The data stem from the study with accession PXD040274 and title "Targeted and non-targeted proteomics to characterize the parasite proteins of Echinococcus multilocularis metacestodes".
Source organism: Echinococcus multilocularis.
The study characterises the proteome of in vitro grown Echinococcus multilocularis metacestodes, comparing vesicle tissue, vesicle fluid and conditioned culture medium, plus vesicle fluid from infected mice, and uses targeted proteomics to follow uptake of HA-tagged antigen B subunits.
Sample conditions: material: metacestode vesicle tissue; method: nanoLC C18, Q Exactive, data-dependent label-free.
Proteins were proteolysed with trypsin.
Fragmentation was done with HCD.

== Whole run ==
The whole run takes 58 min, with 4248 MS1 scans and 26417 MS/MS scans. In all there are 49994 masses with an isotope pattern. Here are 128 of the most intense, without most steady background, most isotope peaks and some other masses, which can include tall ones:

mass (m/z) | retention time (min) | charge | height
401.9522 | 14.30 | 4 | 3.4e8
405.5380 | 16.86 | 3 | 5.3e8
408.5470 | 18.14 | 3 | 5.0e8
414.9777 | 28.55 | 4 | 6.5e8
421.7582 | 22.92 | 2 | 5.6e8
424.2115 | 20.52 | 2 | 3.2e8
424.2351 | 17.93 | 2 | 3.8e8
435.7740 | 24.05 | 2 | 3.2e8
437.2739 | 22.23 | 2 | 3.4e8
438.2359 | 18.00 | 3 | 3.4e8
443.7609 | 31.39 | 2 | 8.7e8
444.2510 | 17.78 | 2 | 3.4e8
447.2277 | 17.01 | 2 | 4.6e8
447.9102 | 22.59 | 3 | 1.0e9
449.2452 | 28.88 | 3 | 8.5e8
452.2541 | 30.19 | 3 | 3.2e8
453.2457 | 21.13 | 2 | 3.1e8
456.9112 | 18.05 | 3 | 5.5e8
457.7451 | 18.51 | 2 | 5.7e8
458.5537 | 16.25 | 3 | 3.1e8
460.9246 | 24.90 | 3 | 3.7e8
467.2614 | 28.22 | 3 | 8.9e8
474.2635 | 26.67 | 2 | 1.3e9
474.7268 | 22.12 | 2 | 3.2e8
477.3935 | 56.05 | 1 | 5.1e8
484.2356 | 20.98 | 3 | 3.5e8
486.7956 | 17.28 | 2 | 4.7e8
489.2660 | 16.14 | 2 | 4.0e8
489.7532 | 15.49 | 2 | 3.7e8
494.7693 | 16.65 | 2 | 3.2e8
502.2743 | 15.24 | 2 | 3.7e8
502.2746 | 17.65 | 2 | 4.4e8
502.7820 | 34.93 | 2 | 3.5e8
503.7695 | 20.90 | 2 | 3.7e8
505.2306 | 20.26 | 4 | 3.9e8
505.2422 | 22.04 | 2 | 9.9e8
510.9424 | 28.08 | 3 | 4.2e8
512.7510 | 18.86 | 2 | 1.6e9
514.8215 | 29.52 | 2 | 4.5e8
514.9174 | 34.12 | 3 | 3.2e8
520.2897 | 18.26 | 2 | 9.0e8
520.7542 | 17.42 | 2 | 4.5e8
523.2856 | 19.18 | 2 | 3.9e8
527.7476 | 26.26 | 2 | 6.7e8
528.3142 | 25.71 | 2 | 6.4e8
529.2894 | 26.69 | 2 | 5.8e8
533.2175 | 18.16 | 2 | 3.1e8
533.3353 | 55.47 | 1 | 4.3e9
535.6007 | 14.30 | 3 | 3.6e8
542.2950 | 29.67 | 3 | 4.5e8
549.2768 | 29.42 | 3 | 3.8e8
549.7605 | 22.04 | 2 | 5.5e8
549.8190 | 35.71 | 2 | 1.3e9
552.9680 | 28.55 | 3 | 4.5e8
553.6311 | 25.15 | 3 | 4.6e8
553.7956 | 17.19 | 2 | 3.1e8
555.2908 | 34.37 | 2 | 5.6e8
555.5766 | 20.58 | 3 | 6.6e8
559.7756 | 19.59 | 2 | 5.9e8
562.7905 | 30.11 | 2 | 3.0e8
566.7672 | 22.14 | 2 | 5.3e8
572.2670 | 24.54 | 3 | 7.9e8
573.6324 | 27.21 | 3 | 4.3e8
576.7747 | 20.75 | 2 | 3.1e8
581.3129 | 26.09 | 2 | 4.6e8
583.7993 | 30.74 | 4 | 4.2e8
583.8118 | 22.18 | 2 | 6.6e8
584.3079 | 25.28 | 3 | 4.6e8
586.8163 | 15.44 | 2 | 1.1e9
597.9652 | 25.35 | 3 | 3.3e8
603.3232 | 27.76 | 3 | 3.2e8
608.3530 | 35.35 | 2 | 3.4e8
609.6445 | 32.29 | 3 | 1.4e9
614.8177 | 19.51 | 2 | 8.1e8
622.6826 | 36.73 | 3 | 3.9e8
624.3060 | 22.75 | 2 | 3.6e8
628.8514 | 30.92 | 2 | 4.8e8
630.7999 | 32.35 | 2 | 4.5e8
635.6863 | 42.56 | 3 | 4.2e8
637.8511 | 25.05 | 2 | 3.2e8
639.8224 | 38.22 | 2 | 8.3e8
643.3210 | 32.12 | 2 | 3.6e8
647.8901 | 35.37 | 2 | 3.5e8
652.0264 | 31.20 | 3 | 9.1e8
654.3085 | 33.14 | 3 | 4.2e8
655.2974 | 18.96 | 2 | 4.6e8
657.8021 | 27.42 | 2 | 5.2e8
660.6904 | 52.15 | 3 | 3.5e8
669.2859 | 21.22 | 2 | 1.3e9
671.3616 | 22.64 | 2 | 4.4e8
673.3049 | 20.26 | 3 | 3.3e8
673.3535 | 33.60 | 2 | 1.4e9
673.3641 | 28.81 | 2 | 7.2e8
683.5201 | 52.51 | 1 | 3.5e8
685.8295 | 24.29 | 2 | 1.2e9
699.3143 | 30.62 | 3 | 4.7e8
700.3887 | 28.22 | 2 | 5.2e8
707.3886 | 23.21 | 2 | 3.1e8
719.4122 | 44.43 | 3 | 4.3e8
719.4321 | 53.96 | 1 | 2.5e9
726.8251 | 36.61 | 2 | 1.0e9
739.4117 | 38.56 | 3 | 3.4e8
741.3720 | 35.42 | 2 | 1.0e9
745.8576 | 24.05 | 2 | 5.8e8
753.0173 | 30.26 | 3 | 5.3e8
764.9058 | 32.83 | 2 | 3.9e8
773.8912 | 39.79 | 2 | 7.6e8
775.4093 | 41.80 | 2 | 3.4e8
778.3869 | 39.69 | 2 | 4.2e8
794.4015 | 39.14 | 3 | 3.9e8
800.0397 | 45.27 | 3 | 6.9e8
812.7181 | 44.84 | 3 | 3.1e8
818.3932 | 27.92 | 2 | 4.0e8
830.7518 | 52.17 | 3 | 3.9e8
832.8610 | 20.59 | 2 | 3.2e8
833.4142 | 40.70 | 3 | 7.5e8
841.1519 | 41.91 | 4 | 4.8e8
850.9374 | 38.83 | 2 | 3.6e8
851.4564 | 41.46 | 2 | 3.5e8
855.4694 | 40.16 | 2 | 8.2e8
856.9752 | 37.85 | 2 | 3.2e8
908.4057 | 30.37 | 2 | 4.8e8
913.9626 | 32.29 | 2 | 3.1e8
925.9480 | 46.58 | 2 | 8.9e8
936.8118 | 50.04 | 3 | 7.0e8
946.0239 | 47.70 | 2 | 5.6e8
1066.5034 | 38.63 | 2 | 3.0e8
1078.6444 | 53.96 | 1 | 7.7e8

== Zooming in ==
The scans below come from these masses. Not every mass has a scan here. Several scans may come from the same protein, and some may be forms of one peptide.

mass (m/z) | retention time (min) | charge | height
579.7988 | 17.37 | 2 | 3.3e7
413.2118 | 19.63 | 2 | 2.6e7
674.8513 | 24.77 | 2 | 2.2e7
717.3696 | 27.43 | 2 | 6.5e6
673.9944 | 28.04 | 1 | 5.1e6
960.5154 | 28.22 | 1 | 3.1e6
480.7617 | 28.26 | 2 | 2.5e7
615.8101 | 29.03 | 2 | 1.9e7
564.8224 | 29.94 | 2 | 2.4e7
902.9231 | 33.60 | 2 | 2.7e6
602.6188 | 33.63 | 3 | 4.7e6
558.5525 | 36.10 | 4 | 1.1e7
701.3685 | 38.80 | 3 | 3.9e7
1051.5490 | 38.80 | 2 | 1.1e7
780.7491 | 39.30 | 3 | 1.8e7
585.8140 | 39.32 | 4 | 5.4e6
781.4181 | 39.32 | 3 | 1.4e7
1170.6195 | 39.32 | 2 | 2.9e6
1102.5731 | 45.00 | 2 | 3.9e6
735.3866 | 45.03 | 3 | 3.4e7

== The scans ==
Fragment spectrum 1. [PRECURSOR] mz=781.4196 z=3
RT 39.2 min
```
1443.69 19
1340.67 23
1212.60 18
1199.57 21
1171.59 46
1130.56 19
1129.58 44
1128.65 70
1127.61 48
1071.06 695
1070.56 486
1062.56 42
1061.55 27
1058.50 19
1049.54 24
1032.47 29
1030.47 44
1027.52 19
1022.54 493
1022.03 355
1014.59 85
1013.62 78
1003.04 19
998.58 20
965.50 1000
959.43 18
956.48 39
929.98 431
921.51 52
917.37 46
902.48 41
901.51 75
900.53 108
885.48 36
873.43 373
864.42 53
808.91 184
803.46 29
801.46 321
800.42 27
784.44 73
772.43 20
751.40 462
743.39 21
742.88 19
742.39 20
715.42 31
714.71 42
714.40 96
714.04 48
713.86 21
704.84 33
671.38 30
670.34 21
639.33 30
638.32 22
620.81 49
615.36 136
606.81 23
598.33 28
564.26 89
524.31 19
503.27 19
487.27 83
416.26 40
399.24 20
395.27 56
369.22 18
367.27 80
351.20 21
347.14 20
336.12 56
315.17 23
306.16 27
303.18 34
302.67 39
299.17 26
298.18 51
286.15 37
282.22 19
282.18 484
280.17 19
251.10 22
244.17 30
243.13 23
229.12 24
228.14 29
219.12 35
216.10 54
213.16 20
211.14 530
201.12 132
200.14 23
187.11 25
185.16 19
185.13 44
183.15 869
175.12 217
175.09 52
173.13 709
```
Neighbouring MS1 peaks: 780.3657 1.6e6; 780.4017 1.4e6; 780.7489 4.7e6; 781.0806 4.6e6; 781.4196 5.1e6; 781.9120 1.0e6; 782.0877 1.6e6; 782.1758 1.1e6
Annotated peaks: 175.12 y1 +R; 303.18 y2 +Q; 416.26 y3 +L; 615.36 y5 +QA; 801.46 y7 +SV; 900.53 y8 +V; 1013.62 y9 +L; 671.38 y12(2+) +GRD; 751.40 y13(2+) +C(cam); 808.91 y14(2+) +D; 873.43 y15(2+) +E; 929.98 y16(2+) +I; 965.50 y17(2+) +A; 1022.03 y18(2+) +L; 1070.56 y19(2+) +P; 714.04 y19(3+); 201.12 b2 +SI; 298.18 b3 +P; 1212.60 b11; 606.81 b11(2+); 286.15 y2-NH3; 399.24 y3-NH3; 598.33 y5-NH3; 784.44 y7-NH3; 864.42 y15-H2O(2+); 956.48 y17-H2O(2+); 280.17 b3-H2O; 173.13 a2; 183.15 int IP-CO; 185.13 int LA; 185.16 int LV-CO; 187.11 int VS; 200.14 int VQ-CO; 211.14 int IP; 213.16 int LV; 228.14 int VQ; 229.12 int DL; 243.13 int IE; 282.18 int PLA; 299.17 int VQA; 315.17 int SVQ; 395.27 int IPLA; 524.31 int PLAIE; 1022.54 y18(2+) M+1; 1071.06 y19(2+) M+1
Leading candidate: SIPLAIEDC(cam)GRDLVSVQALQR at M+2 (0.99)
Protein: Spectrin alpha actinin (EmuJ_000151600, A0A087VZH0)

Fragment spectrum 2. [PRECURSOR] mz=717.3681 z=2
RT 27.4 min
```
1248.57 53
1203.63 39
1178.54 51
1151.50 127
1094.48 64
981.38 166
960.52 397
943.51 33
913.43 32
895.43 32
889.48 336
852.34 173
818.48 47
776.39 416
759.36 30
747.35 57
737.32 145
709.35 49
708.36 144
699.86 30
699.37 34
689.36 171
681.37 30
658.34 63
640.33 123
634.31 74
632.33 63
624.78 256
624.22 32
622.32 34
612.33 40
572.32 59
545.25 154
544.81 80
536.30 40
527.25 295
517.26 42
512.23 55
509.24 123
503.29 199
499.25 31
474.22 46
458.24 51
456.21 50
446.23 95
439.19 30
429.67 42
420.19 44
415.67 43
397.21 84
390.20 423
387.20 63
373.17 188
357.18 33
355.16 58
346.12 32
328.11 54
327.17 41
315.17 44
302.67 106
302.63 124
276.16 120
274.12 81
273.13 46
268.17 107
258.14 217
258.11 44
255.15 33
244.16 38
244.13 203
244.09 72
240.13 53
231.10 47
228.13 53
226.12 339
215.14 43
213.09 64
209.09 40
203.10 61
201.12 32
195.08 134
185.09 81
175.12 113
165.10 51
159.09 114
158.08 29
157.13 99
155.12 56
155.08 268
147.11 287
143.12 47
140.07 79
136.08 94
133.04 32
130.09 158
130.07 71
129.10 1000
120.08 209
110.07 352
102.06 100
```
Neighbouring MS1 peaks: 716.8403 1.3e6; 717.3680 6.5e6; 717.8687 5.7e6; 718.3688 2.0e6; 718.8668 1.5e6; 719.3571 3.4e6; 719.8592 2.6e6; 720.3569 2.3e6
Annotated peaks: 147.11 y1 +K; 276.16 y2 +E; 390.20 y3 +N; 503.29 y4 +L; 689.36 y5 +W; 776.39 y6 +S; 889.48 y7 +I; 960.52 y8 +A; 544.81 y9(2+) +K; 1203.63 y10 +D; 231.10 b2 +ET; 346.12 b3 +D; 474.22 b4 +K; 545.25 b5 +A; 658.34 b6 +I; 129.10 y1-H2O; 130.09 y1-NH3; 258.14 y2-H2O; 373.17 y3-NH3; 759.36 y6-NH3; 536.30 y9-NH3(2+); 213.09 b2-H2O; 328.11 b3-H2O; 456.21 b4-H2O; 527.25 b5-H2O; 640.33 b6-H2O; 913.43 b8-H2O; 102.06 a1; 203.10 a2; 517.26 a5; 708.36 p-H2O(2+); 201.12 int IS; 228.13 int LN; 244.09 int NE; 244.13 int DK; 274.12 int SW; 315.17 int DKA; 357.18 int LNE; 387.20 int ISW; 458.24 int AISW; 159.09 W immonium
Leading candidate: ETDKAISWLNEK (0.99)
Protein: Spectrin alpha actinin (EmuJ_000151600, A0A087VZH0)

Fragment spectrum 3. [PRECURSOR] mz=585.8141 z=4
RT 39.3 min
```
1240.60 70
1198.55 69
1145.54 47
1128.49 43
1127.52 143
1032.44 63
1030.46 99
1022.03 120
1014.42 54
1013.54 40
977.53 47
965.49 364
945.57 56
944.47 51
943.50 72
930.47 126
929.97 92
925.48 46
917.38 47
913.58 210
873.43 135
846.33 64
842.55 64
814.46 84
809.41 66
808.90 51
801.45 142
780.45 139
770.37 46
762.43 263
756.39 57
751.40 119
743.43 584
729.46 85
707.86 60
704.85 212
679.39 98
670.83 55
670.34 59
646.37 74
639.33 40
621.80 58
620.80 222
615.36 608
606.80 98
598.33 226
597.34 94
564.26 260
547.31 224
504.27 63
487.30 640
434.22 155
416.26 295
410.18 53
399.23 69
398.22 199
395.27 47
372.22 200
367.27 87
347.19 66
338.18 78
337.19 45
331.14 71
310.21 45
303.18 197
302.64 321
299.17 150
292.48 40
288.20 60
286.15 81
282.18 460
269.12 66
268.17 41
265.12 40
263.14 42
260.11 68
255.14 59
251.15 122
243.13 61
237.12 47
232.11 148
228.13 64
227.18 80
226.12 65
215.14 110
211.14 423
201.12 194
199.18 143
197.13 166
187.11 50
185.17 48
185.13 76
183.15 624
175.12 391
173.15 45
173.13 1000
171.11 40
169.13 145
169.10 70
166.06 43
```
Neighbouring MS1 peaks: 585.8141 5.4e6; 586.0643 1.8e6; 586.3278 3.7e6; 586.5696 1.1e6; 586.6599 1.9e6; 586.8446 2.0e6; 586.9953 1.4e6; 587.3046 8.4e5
Annotated peaks: 175.12 y1 +R; 303.18 y2 +Q; 416.26 y3 +L; 487.30 y4 +A; 615.36 y5 +Q; 801.45 y7 +SV; 751.40 y13(2+); 808.90 y14(2+) +D; 873.43 y15(2+) +E; 929.97 y16(2+) +I; 965.49 y17(2+) +A; 1022.03 y18(2+) +L; 201.12 b2 +SI; 606.80 b11(2+); 286.15 y2-NH3; 598.33 y5-NH3; 173.13 a2; 282.18 int PLA; 395.27 int IPLA; 639.33 int PLAIED; 930.47 y16(2+) M+1
Leading candidate: SIPLAIEDC(cam)GRDLVSVQALQR (0.99)
Protein: Spectrin alpha actinin (EmuJ_000151600, A0A087VZH0)
Likely co-fragmented peptide: IHFPLATYAPVISAEK, 3+, precursor 586.33. Ions: 251.15 b2; 347.19 y3; 398.22 b3; 434.22 y4; 547.31 y5; 646.37 y6; 679.39 b6; 743.43 y7; 814.46 y8; 943.50 b8; 977.53 y9

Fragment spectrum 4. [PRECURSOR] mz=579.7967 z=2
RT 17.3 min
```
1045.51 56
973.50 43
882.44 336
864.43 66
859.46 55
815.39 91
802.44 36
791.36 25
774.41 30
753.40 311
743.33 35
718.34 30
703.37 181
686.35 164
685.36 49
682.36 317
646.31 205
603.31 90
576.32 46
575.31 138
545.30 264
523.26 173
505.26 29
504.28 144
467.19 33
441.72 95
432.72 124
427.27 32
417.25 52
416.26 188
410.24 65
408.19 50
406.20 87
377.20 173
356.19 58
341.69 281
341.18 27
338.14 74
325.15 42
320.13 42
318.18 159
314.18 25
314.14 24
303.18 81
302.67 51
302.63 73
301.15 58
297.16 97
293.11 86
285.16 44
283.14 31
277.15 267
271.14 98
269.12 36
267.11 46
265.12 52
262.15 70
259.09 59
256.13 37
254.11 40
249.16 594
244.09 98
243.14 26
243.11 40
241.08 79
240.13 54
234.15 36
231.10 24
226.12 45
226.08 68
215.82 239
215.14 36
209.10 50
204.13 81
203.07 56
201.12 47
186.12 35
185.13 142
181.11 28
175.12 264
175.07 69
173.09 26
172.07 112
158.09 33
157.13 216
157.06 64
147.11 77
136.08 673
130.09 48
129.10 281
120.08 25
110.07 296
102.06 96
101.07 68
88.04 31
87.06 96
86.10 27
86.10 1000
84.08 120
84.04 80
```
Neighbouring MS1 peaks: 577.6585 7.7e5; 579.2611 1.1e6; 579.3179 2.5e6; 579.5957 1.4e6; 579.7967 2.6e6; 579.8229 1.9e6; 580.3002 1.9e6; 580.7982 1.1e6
Annotated peaks: 175.12 y1 +R; 303.18 y2 +Q; 416.26 y3 +I; 545.30 y4 +E; 682.36 y5 +H; 341.69 y5(2+); 753.40 y6 +A; 377.20 y6(2+); 882.44 y7 +E; 441.72 y7(2+); 1045.51 y8 +Y; 523.26 y8(2+); 277.15 b2 +LY; 406.20 b3 +E; 743.33 b6 +AHE; 158.09 y1-NH3; 864.43 y7-H2O; 432.72 y7-H2O(2+); 249.16 a2; 181.11 int AH-CO; 209.10 int AH; 265.12 int YE-CO; 267.11 int HE; 293.11 int YE; 320.13 int EAH-H2O; 338.14 int EAH; 467.19 int EAHE; 84.04 E-H2O immonium; 86.10 L/I immonium; 101.07 Q immonium; 102.06 E immonium; 110.07 H immonium; 136.08 Y immonium
Leading candidate: LYEAHEIQR (0.99)
Protein: Spectrin alpha actinin (EmuJ_000151600, A0A087VZH0)
Likely co-fragmented peptide: LANGVQASVNGK, 2+, precursor 579.32. Ions: 147.11 y1; 185.13 b2; 204.13 y2; 318.18 y3; 356.19 b4; 417.25 y4; 504.28 y5; 575.31 y6; 703.37 y7; 802.44 y8; 859.46 y9; 973.50 y10

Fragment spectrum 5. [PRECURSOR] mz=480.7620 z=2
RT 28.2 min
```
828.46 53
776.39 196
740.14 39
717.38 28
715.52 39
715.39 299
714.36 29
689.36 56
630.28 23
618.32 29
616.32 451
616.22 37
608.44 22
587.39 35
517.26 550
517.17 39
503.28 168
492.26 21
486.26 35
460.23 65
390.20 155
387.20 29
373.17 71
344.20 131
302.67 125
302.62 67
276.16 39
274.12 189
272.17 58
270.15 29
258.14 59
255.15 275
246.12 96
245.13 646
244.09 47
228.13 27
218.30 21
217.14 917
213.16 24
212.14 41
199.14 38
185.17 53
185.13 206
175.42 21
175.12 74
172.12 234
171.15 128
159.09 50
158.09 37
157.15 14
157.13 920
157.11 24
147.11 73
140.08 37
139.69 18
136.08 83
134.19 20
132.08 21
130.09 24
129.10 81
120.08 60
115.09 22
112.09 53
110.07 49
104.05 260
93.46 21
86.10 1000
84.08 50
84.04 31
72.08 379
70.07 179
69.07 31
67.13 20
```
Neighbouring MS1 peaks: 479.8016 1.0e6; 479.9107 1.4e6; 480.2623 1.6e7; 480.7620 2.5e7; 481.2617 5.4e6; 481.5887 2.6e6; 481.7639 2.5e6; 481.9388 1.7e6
Against scan 2, this peptide measures about 473.21 Da lighter. Recurring here: that scan's y1, y2, y3, y4, y5 and y6. Shifted by that mass: scan 2's b6 to 185.13 (b2 here).
Annotated peaks: 147.11 y1 +K; 276.16 y2 +E; 390.20 y3 +N; 503.28 y4 +L; 689.36 y5 +W; 776.39 y6 +S; 185.13 b2 +AI; 129.10 y1-H2O; 130.09 y1-NH3; 258.14 y2-H2O; 373.17 y3-NH3; 486.26 y4-NH3; 157.13 a2; 387.20 int ISW; 84.04 E-H2O immonium; 84.08 K-NH3 immonium; 86.10 L/I immonium; 159.09 W immonium
Leading candidate: AISWLNEK (0.99)
Protein: Spectrin alpha actinin (EmuJ_000151600, A0A087VZH0)

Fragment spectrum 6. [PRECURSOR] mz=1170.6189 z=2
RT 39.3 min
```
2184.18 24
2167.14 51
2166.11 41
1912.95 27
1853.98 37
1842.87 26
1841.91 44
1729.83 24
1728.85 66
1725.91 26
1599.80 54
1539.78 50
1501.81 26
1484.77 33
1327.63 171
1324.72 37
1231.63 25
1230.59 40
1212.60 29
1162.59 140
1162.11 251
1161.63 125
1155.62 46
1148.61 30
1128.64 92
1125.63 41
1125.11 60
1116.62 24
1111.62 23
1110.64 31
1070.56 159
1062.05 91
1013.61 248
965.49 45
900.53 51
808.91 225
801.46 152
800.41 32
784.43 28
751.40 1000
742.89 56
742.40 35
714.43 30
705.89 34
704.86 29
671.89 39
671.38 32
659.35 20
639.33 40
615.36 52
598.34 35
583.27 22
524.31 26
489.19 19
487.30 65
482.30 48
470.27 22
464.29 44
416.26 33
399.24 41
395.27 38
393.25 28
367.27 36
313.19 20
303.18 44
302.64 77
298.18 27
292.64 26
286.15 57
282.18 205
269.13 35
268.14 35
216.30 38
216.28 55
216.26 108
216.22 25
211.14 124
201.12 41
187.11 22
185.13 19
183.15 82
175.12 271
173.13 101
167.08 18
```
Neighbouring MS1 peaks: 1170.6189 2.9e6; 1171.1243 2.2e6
The same neutral mass as scan 3, in a different charge state and at about the same time. Recurring here: that scan's y2, y3, y4, y5, y7, y13(2+), y14(2+) and y17(2+).
Annotated peaks: 175.12 y1 +R; 303.18 y2 +Q; 416.26 y3 +L; 487.30 y4 +A; 615.36 y5 +Q; 714.43 y6 +V; 801.46 y7 +S; 900.53 y8 +V; 1013.61 y9 +L; 1128.64 y10 +D; 671.38 y12(2+) +GR; 1501.81 y13 +C(cam); 751.40 y13(2+); 808.91 y14(2+) +D; 965.49 y17(2+) +AIE; 1070.56 y19(2+) +PL; 201.12 b2 +SI; 298.18 b3 +P; 482.30 b5 +LA; 1212.60 b11; 1327.63 b12 +D; 1539.78 b14 +LV; 1725.91 b16 +SV; 2166.11 b20; 286.15 y2-NH3; 399.24 y3-NH3; 470.27 y4-NH3; 598.34 y5-NH3; 784.43 y7-NH3; 1110.64 y10-H2O; 1111.62 y10-NH3; 1324.72 y12-NH3; 1484.77 y13-NH3; 742.40 y13-H2O(2+); 742.89 y13-NH3(2+); 1599.80 y14-NH3; 800.41 y14-NH3(2+); 1728.85 y15-NH3; 1841.91 y16-NH3; 1912.95 y17-NH3; 1062.05 y19-NH3(2+); 393.25 b4-H2O; 464.29 b5-H2O; 173.13 a2; 1161.63 p-H2O(2+); 1162.11 p-NH3(2+); 183.15 int IP-CO; 185.13 int LA; 187.11 int VS; 211.14 int IP; 282.18 int PLA; 313.19 int QAL; 395.27 int IPLA; 639.33 int PLAIED; 671.89 y12(2+) M+1
Leading candidate: SIPLAIEDC(cam)GRDLVSVQALQR (0.99)
Protein: Spectrin alpha actinin (EmuJ_000151600, A0A087VZH0)

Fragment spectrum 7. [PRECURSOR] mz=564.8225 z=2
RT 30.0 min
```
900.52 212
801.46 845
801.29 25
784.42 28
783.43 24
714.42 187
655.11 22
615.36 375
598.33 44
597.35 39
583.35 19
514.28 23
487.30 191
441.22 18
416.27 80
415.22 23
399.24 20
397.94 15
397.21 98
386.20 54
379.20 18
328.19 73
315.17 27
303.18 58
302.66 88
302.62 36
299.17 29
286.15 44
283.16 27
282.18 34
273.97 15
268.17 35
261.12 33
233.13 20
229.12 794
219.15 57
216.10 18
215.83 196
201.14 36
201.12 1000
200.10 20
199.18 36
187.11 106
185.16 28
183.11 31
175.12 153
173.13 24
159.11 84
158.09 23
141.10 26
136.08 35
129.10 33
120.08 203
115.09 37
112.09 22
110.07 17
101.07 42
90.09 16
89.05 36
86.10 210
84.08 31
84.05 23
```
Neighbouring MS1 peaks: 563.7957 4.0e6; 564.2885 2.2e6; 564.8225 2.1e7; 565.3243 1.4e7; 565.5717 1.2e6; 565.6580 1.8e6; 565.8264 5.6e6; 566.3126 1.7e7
Relative to scan 6, the neutral mass is about 1211.59 Da lighter. Shared peaks include that scan's y1, y2, y4, y5, y6, y7 and y8. Moved by the same mass: scan 6's b14 to 328.19 (b3 here).
Annotated peaks: 175.12 y1 +R; 303.18 y2 +Q; 487.30 y4 +AL; 615.36 y5 +Q; 714.42 y6 +V; 801.46 y7 +S; 900.52 y8 +V; 229.12 b2 +DL; 328.19 b3 +V; 415.22 b4 +S; 514.28 b5 +V; 158.09 y1-NH3; 286.15 y2-NH3; 399.24 y3-NH3; 598.33 y5-NH3; 784.42 y7-NH3; 397.21 b4-H2O; 201.12 a2; 159.11 int VS-CO; 187.11 int VS; 200.10 int QA; 315.17 int SVQ; 386.20 int SVQA; 84.05 Q-NH3 immonium; 86.10 L/I immonium; 101.07 Q immonium; 112.09 R-NH3 immonium
Leading candidate: DLVSVQALQR (0.99)
Protein: Spectrin alpha actinin (EmuJ_000151600, A0A087VZH0)

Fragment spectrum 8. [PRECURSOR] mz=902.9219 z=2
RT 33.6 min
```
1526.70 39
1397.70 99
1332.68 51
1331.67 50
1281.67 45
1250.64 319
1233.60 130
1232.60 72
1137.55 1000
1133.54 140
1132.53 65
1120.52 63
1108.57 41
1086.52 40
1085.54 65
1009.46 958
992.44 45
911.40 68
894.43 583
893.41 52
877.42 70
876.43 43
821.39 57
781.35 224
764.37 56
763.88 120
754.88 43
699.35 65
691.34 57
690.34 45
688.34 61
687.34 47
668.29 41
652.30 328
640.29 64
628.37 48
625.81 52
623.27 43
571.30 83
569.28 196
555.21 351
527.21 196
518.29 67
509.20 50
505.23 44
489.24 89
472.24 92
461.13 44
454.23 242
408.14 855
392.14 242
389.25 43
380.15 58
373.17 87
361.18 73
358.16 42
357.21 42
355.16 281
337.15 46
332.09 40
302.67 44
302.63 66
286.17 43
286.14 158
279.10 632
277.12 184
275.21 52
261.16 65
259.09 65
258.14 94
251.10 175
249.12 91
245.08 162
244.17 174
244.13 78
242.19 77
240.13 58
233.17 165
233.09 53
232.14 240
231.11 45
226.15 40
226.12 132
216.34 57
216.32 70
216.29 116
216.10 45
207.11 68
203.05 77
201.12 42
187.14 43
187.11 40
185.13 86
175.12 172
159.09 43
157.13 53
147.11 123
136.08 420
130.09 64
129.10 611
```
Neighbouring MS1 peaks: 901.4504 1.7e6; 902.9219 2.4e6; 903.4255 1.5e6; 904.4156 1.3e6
Annotated peaks: 175.12 y1 +R; 232.14 y2 +G; 361.18 y3 +E; 489.24 y4 +Q; 652.30 y5 +Y; 781.35 y6 +E; 894.43 y7 +L; 1009.46 y8 +D; 505.23 y8(2+); 1137.55 y9 +K; 569.28 y9(2+); 1250.64 y10 +I; 1397.70 y11 +F; 763.88 y12(2+) +E; 821.39 y13(2+) +D; 279.10 b2 +YD; 408.14 b3 +E; 555.21 b4 +F; 668.29 b5 +I; 876.43 y7-H2O; 992.44 y8-NH3; 1120.52 y9-NH3; 1233.60 y10-NH3; 690.34 y11-H2O(2+); 893.41 b7-H2O; 251.10 a2; 380.15 a3; 527.21 a4; 640.29 a5; 233.17 int FI-CO; 242.19 int IK; 244.13 int KD; 245.08 int DE; 249.12 int EF-CO; 261.16 int FI; 277.12 int EF; 357.21 int IKD; 358.16 int DLE; 392.14 int DEF; 518.29 int EFIK; 136.08 Y immonium
Leading candidate: YDEFIKDLEYQEGR (0.99)
Protein: Spectrin alpha actinin (EmuJ_000151600, A0A087VZH0)

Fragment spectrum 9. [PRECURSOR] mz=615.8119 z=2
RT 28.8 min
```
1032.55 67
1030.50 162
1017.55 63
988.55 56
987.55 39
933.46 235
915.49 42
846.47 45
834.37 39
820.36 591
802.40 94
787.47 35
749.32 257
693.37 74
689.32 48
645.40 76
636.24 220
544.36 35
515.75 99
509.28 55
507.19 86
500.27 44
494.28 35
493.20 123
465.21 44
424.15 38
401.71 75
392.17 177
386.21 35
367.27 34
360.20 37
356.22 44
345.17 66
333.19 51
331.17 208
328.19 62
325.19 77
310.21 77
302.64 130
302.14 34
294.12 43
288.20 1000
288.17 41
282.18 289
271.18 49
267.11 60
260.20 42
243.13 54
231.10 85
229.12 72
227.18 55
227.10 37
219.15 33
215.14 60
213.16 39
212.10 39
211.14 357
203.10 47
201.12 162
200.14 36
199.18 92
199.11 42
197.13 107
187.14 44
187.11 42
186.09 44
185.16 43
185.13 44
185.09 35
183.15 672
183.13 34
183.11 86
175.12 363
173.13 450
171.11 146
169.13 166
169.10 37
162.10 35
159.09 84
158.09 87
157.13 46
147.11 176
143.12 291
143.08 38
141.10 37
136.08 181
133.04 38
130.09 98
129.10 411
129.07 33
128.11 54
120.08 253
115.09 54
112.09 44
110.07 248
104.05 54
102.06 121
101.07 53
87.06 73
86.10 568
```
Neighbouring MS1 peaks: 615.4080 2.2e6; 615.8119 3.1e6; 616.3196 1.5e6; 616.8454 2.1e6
Relative to scan 6, the neutral mass is about 1109.61 Da lighter. Recurring here: that scan's b2 and y1. Shifted by that mass, divided by the ion's charge: that scan's y19(2+) to 515.75 (y9(2+) here).
Annotated peaks: 175.12 y1 +R; 392.17 y3 +C(cam)G; 507.19 y4 +D; 636.24 y5 +E; 749.32 y6 +I; 820.36 y7 +A; 1030.50 y9 +PL; 515.75 y9(2+); 201.12 b2 +SI; 158.09 y1-NH3; 183.11 b2-H2O; 173.13 a2; 282.18 int PLA; 86.10 L/I immonium; 102.06 E immonium; 112.09 R-NH3 immonium; 133.04 C(cam) immonium
Leading candidate: SIPLAIEDC(cam)GR (0.99)
Protein: Spectrin alpha actinin (EmuJ_000151600, A0A087VZH0)

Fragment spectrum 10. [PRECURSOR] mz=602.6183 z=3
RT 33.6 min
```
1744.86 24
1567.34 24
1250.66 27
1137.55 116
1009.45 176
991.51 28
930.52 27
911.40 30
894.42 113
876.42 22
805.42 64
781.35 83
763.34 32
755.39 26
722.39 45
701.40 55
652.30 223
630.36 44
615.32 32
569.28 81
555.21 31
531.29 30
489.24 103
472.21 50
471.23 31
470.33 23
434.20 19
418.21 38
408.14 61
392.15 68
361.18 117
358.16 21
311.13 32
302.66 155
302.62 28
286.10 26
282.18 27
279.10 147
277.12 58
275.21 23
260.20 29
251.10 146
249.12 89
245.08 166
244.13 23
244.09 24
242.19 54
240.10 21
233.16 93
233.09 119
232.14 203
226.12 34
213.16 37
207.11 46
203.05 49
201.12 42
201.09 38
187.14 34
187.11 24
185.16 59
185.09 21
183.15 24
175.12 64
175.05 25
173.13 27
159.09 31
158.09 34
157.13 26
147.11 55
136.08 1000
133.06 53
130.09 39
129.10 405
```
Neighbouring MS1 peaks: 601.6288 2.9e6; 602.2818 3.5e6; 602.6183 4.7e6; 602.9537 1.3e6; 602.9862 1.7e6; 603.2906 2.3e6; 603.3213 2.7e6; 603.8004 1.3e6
Annotated peaks: 175.12 y1 +R; 232.14 y2 +G; 361.18 y3 +E; 489.24 y4 +Q; 652.30 y5 +Y; 781.35 y6 +E; 894.42 y7 +L; 1009.45 y8 +D; 1137.55 y9 +K; 569.28 y9(2+); 279.10 b2 +YD; 408.14 b3 +E; 555.21 b4 +F; 911.40 b7 +IKD; 158.09 y1-NH3; 471.23 y4-H2O; 472.21 y4-NH3; 763.34 y6-H2O; 876.42 y7-H2O; 251.10 a2; 242.19 int IK; 244.13 int KD; 245.08 int DE; 249.12 int EF-CO; 277.12 int EF; 358.16 int DLE; 392.15 int DEF; 136.08 Y immonium
Leading candidate: YDEFIKDLEYQEGR at M+1 (0.99)
Protein: Spectrin alpha actinin (EmuJ_000151600, A0A087VZH0)

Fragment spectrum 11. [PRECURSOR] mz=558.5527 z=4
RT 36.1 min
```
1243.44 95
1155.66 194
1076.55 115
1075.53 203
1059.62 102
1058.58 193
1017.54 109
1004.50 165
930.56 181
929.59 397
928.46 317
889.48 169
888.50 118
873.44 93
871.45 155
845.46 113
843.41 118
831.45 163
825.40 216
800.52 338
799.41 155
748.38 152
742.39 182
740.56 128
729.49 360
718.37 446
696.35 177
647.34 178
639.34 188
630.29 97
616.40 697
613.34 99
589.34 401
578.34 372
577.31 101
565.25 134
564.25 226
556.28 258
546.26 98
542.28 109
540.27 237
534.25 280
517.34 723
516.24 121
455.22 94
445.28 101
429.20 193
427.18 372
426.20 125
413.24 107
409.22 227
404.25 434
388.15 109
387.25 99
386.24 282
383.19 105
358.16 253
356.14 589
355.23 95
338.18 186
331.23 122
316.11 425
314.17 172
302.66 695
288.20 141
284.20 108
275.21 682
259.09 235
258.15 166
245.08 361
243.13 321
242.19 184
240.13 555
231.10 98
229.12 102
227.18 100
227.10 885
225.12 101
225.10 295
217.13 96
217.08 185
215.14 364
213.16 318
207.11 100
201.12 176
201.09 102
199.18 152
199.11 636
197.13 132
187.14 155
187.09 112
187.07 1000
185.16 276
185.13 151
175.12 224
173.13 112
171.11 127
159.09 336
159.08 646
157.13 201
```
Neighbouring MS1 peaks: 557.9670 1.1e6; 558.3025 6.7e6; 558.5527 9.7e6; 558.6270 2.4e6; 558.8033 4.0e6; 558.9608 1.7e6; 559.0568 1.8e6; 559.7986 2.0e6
Annotated peaks: 275.21 y2 +KK; 404.25 y3 +E; 517.34 y4 +I; 616.40 y5 +V; 729.49 y6 +L; 800.52 y7 +A; 1155.66 y10 +PEE; 578.34 y10(2+); 187.07 b2 +AD; 316.11 b3 +E; 429.20 b4 +L; 542.28 b5 +L; 799.41 b7 +KE; 928.46 b8 +E; 1075.53 b9 +F; 386.24 y3-H2O; 159.08 a2; 284.20 int ALV; 314.17 int EAL; 356.14 int PEE; 358.16 int DEL; 413.24 int EALV; 427.18 int PEEA; 534.25 int KEEF; 540.27 int PEEAL; 639.34 int PEEALV
Leading candidate: ADELLKEEFPEEALVIEKK at M+1 (0.99)
Protein: Spectrin alpha actinin (EmuJ_000151600, A0A087VZH0)

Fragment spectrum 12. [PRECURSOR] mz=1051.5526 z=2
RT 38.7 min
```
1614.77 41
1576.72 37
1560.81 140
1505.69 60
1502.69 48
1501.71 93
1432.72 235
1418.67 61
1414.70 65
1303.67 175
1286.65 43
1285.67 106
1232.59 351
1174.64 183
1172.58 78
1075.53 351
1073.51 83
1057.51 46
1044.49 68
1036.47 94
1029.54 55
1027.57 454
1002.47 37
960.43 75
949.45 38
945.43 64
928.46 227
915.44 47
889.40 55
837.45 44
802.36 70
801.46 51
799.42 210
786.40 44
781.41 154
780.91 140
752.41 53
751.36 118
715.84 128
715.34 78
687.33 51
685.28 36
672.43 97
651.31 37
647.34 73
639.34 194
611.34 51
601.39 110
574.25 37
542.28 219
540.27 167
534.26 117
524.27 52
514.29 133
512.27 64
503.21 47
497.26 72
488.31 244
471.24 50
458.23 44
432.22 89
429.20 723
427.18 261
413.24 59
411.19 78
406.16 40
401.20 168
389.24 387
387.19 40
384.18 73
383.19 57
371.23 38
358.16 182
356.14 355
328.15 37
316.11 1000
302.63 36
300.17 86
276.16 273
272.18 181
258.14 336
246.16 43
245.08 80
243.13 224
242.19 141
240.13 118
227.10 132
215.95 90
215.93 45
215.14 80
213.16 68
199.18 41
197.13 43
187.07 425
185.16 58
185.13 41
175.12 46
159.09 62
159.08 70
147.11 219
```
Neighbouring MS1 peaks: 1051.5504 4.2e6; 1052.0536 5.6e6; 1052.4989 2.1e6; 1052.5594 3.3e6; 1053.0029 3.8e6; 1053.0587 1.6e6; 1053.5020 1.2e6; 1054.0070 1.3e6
Annotated peaks: 147.11 y1 +K; 276.16 y2 +E; 389.24 y3 +I; 488.31 y4 +V; 601.39 y5 +L; 672.43 y6 +A; 801.46 y7 +E; 1027.57 y9 +PE; 514.29 y9(2+); 1174.64 y10 +F; 1303.67 y11 +E; 1432.72 y12 +E; 1560.81 y13 +K; 780.91 y13(2+); 837.45 y14(2+) +L; 187.07 b2 +AD; 316.11 b3 +E; 429.20 b4 +L; 542.28 b5 +L; 799.42 b7 +KE; 928.46 b8 +E; 1075.53 b9 +F; 1172.58 b10 +P; 651.31 b11(2+) +E; 715.84 b12(2+) +E; 1501.71 b13 +A; 751.36 b13(2+); 258.14 y2-H2O; 371.23 y3-H2O; 1285.67 y11-H2O; 1286.65 y11-NH3; 1414.70 y12-H2O; 411.19 b4-H2O; 524.27 b5-H2O; 781.41 b7-H2O; 159.08 a2; 401.20 a4; 185.13 int AL; 185.16 int LV-CO; 213.16 int LV; 215.14 int EL-CO; 227.10 int PE; 242.19 int LK; 243.13 int EL; 245.08 int DE; 356.14 int PEE; 358.16 int DEL; 387.19 int KEE; 406.16 int EEF; 413.24 int EALV; 427.18 int PEEA; 471.24 int DELL; 503.21 int EEFP; 534.26 int KEEF; 540.27 int PEEAL; 639.34 int PEEALV
Leading candidate: ADELLKEEFPEEALVIEK (0.99)
Protein: Spectrin alpha actinin (EmuJ_000151600, A0A087VZH0)

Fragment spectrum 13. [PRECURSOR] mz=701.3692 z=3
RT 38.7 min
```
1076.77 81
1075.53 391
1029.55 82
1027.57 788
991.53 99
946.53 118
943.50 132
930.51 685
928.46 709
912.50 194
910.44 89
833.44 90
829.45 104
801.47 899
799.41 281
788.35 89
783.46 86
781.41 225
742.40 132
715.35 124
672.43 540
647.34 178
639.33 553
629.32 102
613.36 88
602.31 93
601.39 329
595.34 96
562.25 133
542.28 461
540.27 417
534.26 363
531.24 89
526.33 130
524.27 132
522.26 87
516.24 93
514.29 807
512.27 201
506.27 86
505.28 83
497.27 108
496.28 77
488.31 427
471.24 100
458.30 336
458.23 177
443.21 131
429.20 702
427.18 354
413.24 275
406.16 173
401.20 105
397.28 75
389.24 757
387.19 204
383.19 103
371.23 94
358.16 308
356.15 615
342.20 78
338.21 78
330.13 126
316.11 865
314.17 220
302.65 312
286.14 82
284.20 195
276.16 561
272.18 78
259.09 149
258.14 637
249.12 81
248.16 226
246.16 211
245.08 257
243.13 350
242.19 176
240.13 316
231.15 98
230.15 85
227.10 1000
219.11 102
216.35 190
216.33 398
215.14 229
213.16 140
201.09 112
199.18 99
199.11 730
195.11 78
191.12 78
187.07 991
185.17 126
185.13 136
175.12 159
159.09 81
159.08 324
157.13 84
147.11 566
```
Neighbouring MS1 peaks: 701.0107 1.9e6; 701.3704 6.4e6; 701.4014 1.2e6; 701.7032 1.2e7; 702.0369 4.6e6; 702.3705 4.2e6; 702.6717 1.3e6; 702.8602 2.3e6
The same neutral mass as scan 12, in a different charge state and at about the same time. Shared peaks include scan 12's y2, y3, y4, y5, y6, y7, y9 and y9(2+).
Annotated peaks: 147.11 y1 +K; 276.16 y2 +E; 389.24 y3 +I; 488.31 y4 +V; 601.39 y5 +L; 672.43 y6 +A; 801.47 y7 +E; 930.51 y8 +E; 1027.57 y9 +P; 514.29 y9(2+); 187.07 b2 +AD; 316.11 b3 +E; 429.20 b4 +L; 542.28 b5 +L; 799.41 b7 +KE; 928.46 b8 +E; 1075.53 b9 +F; 258.14 y2-H2O; 371.23 y3-H2O; 783.46 y7-H2O; 912.50 y8-H2O; 505.28 y9-H2O(2+); 524.27 b5-H2O; 781.41 b7-H2O; 159.08 a2; 401.20 a4; 157.13 int AL-CO; 185.13 int AL; 185.17 int LV-CO; 199.11 int PE-CO; 201.09 int EA; 213.16 int LV; 215.14 int EL-CO; 227.10 int PE; 242.19 int LK; 243.13 int EL; 245.08 int DE; 259.09 int EE; 284.20 int ALV; 314.17 int EAL; 330.13 int EEA; 342.20 int VIE; 356.15 int PEE; 358.16 int DEL; 387.19 int KEE; 397.28 int ALVI; 406.16 int EEF; 413.24 int EALV; 427.18 int PEEA; 443.21 int EEAL; 471.24 int DELL; 534.26 int KEEF; 540.27 int PEEAL; 639.33 int PEEALV
Leading candidate: ADELLKEEFPEEALVIEK (0.99)
Protein: Spectrin alpha actinin (EmuJ_000151600, A0A087VZH0)

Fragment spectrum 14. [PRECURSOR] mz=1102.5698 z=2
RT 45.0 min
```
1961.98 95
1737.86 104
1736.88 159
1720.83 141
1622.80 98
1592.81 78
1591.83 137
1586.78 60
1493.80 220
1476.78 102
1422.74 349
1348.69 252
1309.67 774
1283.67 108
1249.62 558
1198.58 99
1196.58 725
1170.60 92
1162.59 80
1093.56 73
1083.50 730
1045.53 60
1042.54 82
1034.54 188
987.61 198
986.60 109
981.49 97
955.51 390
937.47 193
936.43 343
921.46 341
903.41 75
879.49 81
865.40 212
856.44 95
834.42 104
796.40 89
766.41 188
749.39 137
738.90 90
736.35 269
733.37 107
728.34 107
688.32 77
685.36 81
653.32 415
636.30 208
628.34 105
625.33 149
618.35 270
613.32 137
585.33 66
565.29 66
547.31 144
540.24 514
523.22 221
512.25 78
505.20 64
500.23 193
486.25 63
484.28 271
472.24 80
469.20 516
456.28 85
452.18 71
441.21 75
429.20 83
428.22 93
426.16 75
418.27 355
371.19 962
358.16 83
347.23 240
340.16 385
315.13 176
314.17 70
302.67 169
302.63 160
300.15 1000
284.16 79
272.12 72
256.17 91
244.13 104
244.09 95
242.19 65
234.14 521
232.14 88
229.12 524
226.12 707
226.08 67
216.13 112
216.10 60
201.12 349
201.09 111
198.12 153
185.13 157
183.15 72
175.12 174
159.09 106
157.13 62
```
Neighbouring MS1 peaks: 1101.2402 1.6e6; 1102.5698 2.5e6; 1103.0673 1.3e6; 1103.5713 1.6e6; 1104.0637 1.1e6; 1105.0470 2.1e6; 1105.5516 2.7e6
Annotated peaks: 234.14 y2 +SK; 347.23 y3 +L; 418.27 y4 +A; 547.31 y5 +E; 618.35 y6 +A; 733.37 y7 +D; 834.42 y8 +T; 921.46 y9 +S; 1034.54 y10 +L; 1162.59 y11 +Q; 1249.62 y12 +S; 625.33 y12(2+); 1348.69 y13 +V; 1476.78 y14 +K; 738.90 y14(2+); 1591.83 y15 +D; 796.40 y15(2+); 1720.83 y16 +E; 229.12 b2 +DL; 300.15 b3 +A; 371.19 b4 +A; 484.28 b5 +L; 613.32 b6 +E; 728.34 b7 +D; 856.44 b8 +K; 955.51 b9 +V; 1042.54 b10 +S; 1170.60 b11 +Q; 1283.67 b12 +L; 1586.78 b15 +STD; 216.13 y2-H2O; 201.12 a2; 456.28 a5; 585.33 a6; 1093.56 p-H2O(2+); 157.13 int LA-CO; 185.13 int LA; 201.09 int AE; 216.10 int SQ; 244.13 int DK; 256.17 int LAA; 272.12 int AEA; 314.17 int ALE; 358.16 int LED; 429.20 int ALED; 472.24 int EDKV; 486.25 int LEDK
Leading candidate: DLAALEDKVSQLSTDAEALSK (0.99)
Protein: Spectrin alpha actinin (EmuJ_000151600, A0A087VZH0)

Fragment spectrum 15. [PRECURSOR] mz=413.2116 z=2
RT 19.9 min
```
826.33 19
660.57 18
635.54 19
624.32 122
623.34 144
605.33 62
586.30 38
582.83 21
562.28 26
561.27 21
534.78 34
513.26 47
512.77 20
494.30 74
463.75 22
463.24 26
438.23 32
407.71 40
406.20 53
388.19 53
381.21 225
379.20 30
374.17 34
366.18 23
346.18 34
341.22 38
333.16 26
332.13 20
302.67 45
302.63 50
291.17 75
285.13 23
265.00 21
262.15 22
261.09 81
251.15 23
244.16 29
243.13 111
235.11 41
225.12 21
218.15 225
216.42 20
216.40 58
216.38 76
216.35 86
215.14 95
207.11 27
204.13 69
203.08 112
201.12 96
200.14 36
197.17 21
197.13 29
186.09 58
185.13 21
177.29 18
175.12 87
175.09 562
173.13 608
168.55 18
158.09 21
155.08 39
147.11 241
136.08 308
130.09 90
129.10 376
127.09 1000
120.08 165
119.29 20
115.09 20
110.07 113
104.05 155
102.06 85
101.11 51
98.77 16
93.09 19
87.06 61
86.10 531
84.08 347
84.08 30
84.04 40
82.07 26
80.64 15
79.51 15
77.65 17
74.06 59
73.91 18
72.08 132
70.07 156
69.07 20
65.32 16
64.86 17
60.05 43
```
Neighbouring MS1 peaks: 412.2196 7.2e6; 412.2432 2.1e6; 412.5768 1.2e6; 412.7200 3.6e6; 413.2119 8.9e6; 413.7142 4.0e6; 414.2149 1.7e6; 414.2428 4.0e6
Annotated peaks: 147.11 y1 +K; 218.15 y2 +A; 381.21 y3 +Y; 494.30 y4 +I; 623.34 y5 +E; 203.08 b2 +AM; 332.13 b3 +E; 129.10 y1-H2O; 130.09 y1-NH3; 200.14 y2-H2O; 201.12 y2-NH3; 605.33 y5-H2O; 175.09 a2; 374.17 int MEI; 388.19 int EIY-H2O; 406.20 int EIY; 84.04 E-H2O immonium; 84.08 K-NH3 immonium; 86.10 L/I immonium; 101.11 K immonium; 102.06 E immonium; 104.05 M immonium; 136.08 Y immonium
Leading candidate: AMEIYAK (0.99)
Protein: Spectrin alpha actinin (EmuJ_000151600, A0A087VZH0)

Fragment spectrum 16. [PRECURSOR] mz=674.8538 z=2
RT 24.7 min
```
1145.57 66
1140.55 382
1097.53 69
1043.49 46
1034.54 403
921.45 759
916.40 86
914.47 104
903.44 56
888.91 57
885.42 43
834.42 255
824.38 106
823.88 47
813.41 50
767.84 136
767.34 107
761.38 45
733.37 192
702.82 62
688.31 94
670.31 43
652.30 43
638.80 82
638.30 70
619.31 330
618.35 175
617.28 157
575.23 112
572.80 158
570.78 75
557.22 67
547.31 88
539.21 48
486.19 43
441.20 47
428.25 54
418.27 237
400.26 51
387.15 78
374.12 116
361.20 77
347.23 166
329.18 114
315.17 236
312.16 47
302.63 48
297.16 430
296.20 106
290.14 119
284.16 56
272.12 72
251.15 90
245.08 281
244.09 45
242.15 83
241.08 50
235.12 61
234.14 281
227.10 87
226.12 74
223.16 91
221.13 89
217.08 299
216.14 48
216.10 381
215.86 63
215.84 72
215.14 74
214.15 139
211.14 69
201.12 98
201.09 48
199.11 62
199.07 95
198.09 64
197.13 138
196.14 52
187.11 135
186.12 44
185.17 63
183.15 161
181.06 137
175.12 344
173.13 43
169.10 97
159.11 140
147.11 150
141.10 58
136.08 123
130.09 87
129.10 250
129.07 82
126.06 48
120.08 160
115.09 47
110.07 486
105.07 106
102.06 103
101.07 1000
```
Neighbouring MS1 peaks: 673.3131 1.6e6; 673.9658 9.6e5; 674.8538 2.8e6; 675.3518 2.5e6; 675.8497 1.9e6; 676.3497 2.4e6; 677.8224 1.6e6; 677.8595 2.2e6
Against scan 14, this peptide measures about 855.43 Da lighter. The peaks in common include that scan's y2, y3, y4, y5, y7, y8, y9 and y10. Shifted by that mass: scan 14's b10 to 187.11 (b2 here), b11 to 315.17 (b3 here).
Annotated peaks: 147.11 y1 +K; 234.14 y2 +S; 347.23 y3 +L; 418.27 y4 +A; 547.31 y5 +E; 733.37 y7 +DA; 834.42 y8 +T; 921.45 y9 +S; 1034.54 y10 +L; 187.11 b2 +VS; 315.17 b3 +Q; 428.25 b4 +L; 129.10 y1-H2O; 130.09 y1-NH3; 216.14 y2-H2O; 400.26 y4-H2O; 903.44 y9-H2O; 1145.57 y11-NH3; 572.80 y11-H2O(2+); 169.10 b2-H2O; 297.16 b3-H2O; 159.11 a2; 272.12 int AEA; 329.18 int SQL; 387.15 int DAEA; 101.07 Q immonium; 102.06 E immonium
Leading candidate: VSQLSTDAEALSK (0.99)
Protein: Spectrin alpha actinin (EmuJ_000151600, A0A087VZH0)

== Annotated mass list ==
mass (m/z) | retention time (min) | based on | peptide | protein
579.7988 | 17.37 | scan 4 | LYEAHEIQR | Spectrin alpha actinin (A0A087VZH0)
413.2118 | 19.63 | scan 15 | AMEIYAK | Spectrin alpha actinin (A0A087VZH0)
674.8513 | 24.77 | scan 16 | VSQLSTDAEALSK | Spectrin alpha actinin (A0A087VZH0)
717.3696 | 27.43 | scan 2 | ETDKAISWLNEK | Spectrin alpha actinin (A0A087VZH0)
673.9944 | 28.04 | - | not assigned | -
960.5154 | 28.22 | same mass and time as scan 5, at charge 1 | AISWLNEK | Spectrin alpha actinin (A0A087VZH0)
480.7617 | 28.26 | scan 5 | AISWLNEK | Spectrin alpha actinin (A0A087VZH0)
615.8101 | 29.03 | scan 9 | SIPLAIEDC(cam)GR | Spectrin alpha actinin (A0A087VZH0)
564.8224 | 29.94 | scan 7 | DLVSVQALQR | Spectrin alpha actinin (A0A087VZH0)
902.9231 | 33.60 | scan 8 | YDEFIKDLEYQEGR | Spectrin alpha actinin (A0A087VZH0)
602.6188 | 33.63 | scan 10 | YDEFIKDLEYQEGR at M+1 | Spectrin alpha actinin (A0A087VZH0)
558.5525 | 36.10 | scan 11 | ADELLKEEFPEEALVIEKK at M+1 | Spectrin alpha actinin (A0A087VZH0)
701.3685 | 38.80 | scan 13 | ADELLKEEFPEEALVIEK | Spectrin alpha actinin (A0A087VZH0)
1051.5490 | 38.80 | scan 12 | ADELLKEEFPEEALVIEK | Spectrin alpha actinin (A0A087VZH0)
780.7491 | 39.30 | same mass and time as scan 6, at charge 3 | SIPLAIEDC(cam)GRDLVSVQALQR | Spectrin alpha actinin (A0A087VZH0)
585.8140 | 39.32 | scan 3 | SIPLAIEDC(cam)GRDLVSVQALQR | Spectrin alpha actinin (A0A087VZH0)
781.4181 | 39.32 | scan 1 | SIPLAIEDC(cam)GRDLVSVQALQR at M+2 | Spectrin alpha actinin (A0A087VZH0)
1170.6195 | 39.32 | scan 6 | SIPLAIEDC(cam)GRDLVSVQALQR | Spectrin alpha actinin (A0A087VZH0)
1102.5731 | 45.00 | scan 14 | DLAALEDKVSQLSTDAEALSK | Spectrin alpha actinin (A0A087VZH0)
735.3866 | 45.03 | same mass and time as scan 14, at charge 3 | DLAALEDKVSQLSTDAEALSK | Spectrin alpha actinin (A0A087VZH0)

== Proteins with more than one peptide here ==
- Scans 1, 2, 3, 4, 5, 6, 7, 8, 9, 10, 11, 12, 13, 14, 15 and 16: 12 peptides of Spectrin alpha actinin (EmuJ_000151600, A0A087VZH0). These scans cover residues 207-246, 267-275, 279-311 and 319-339 of its 2430 residues.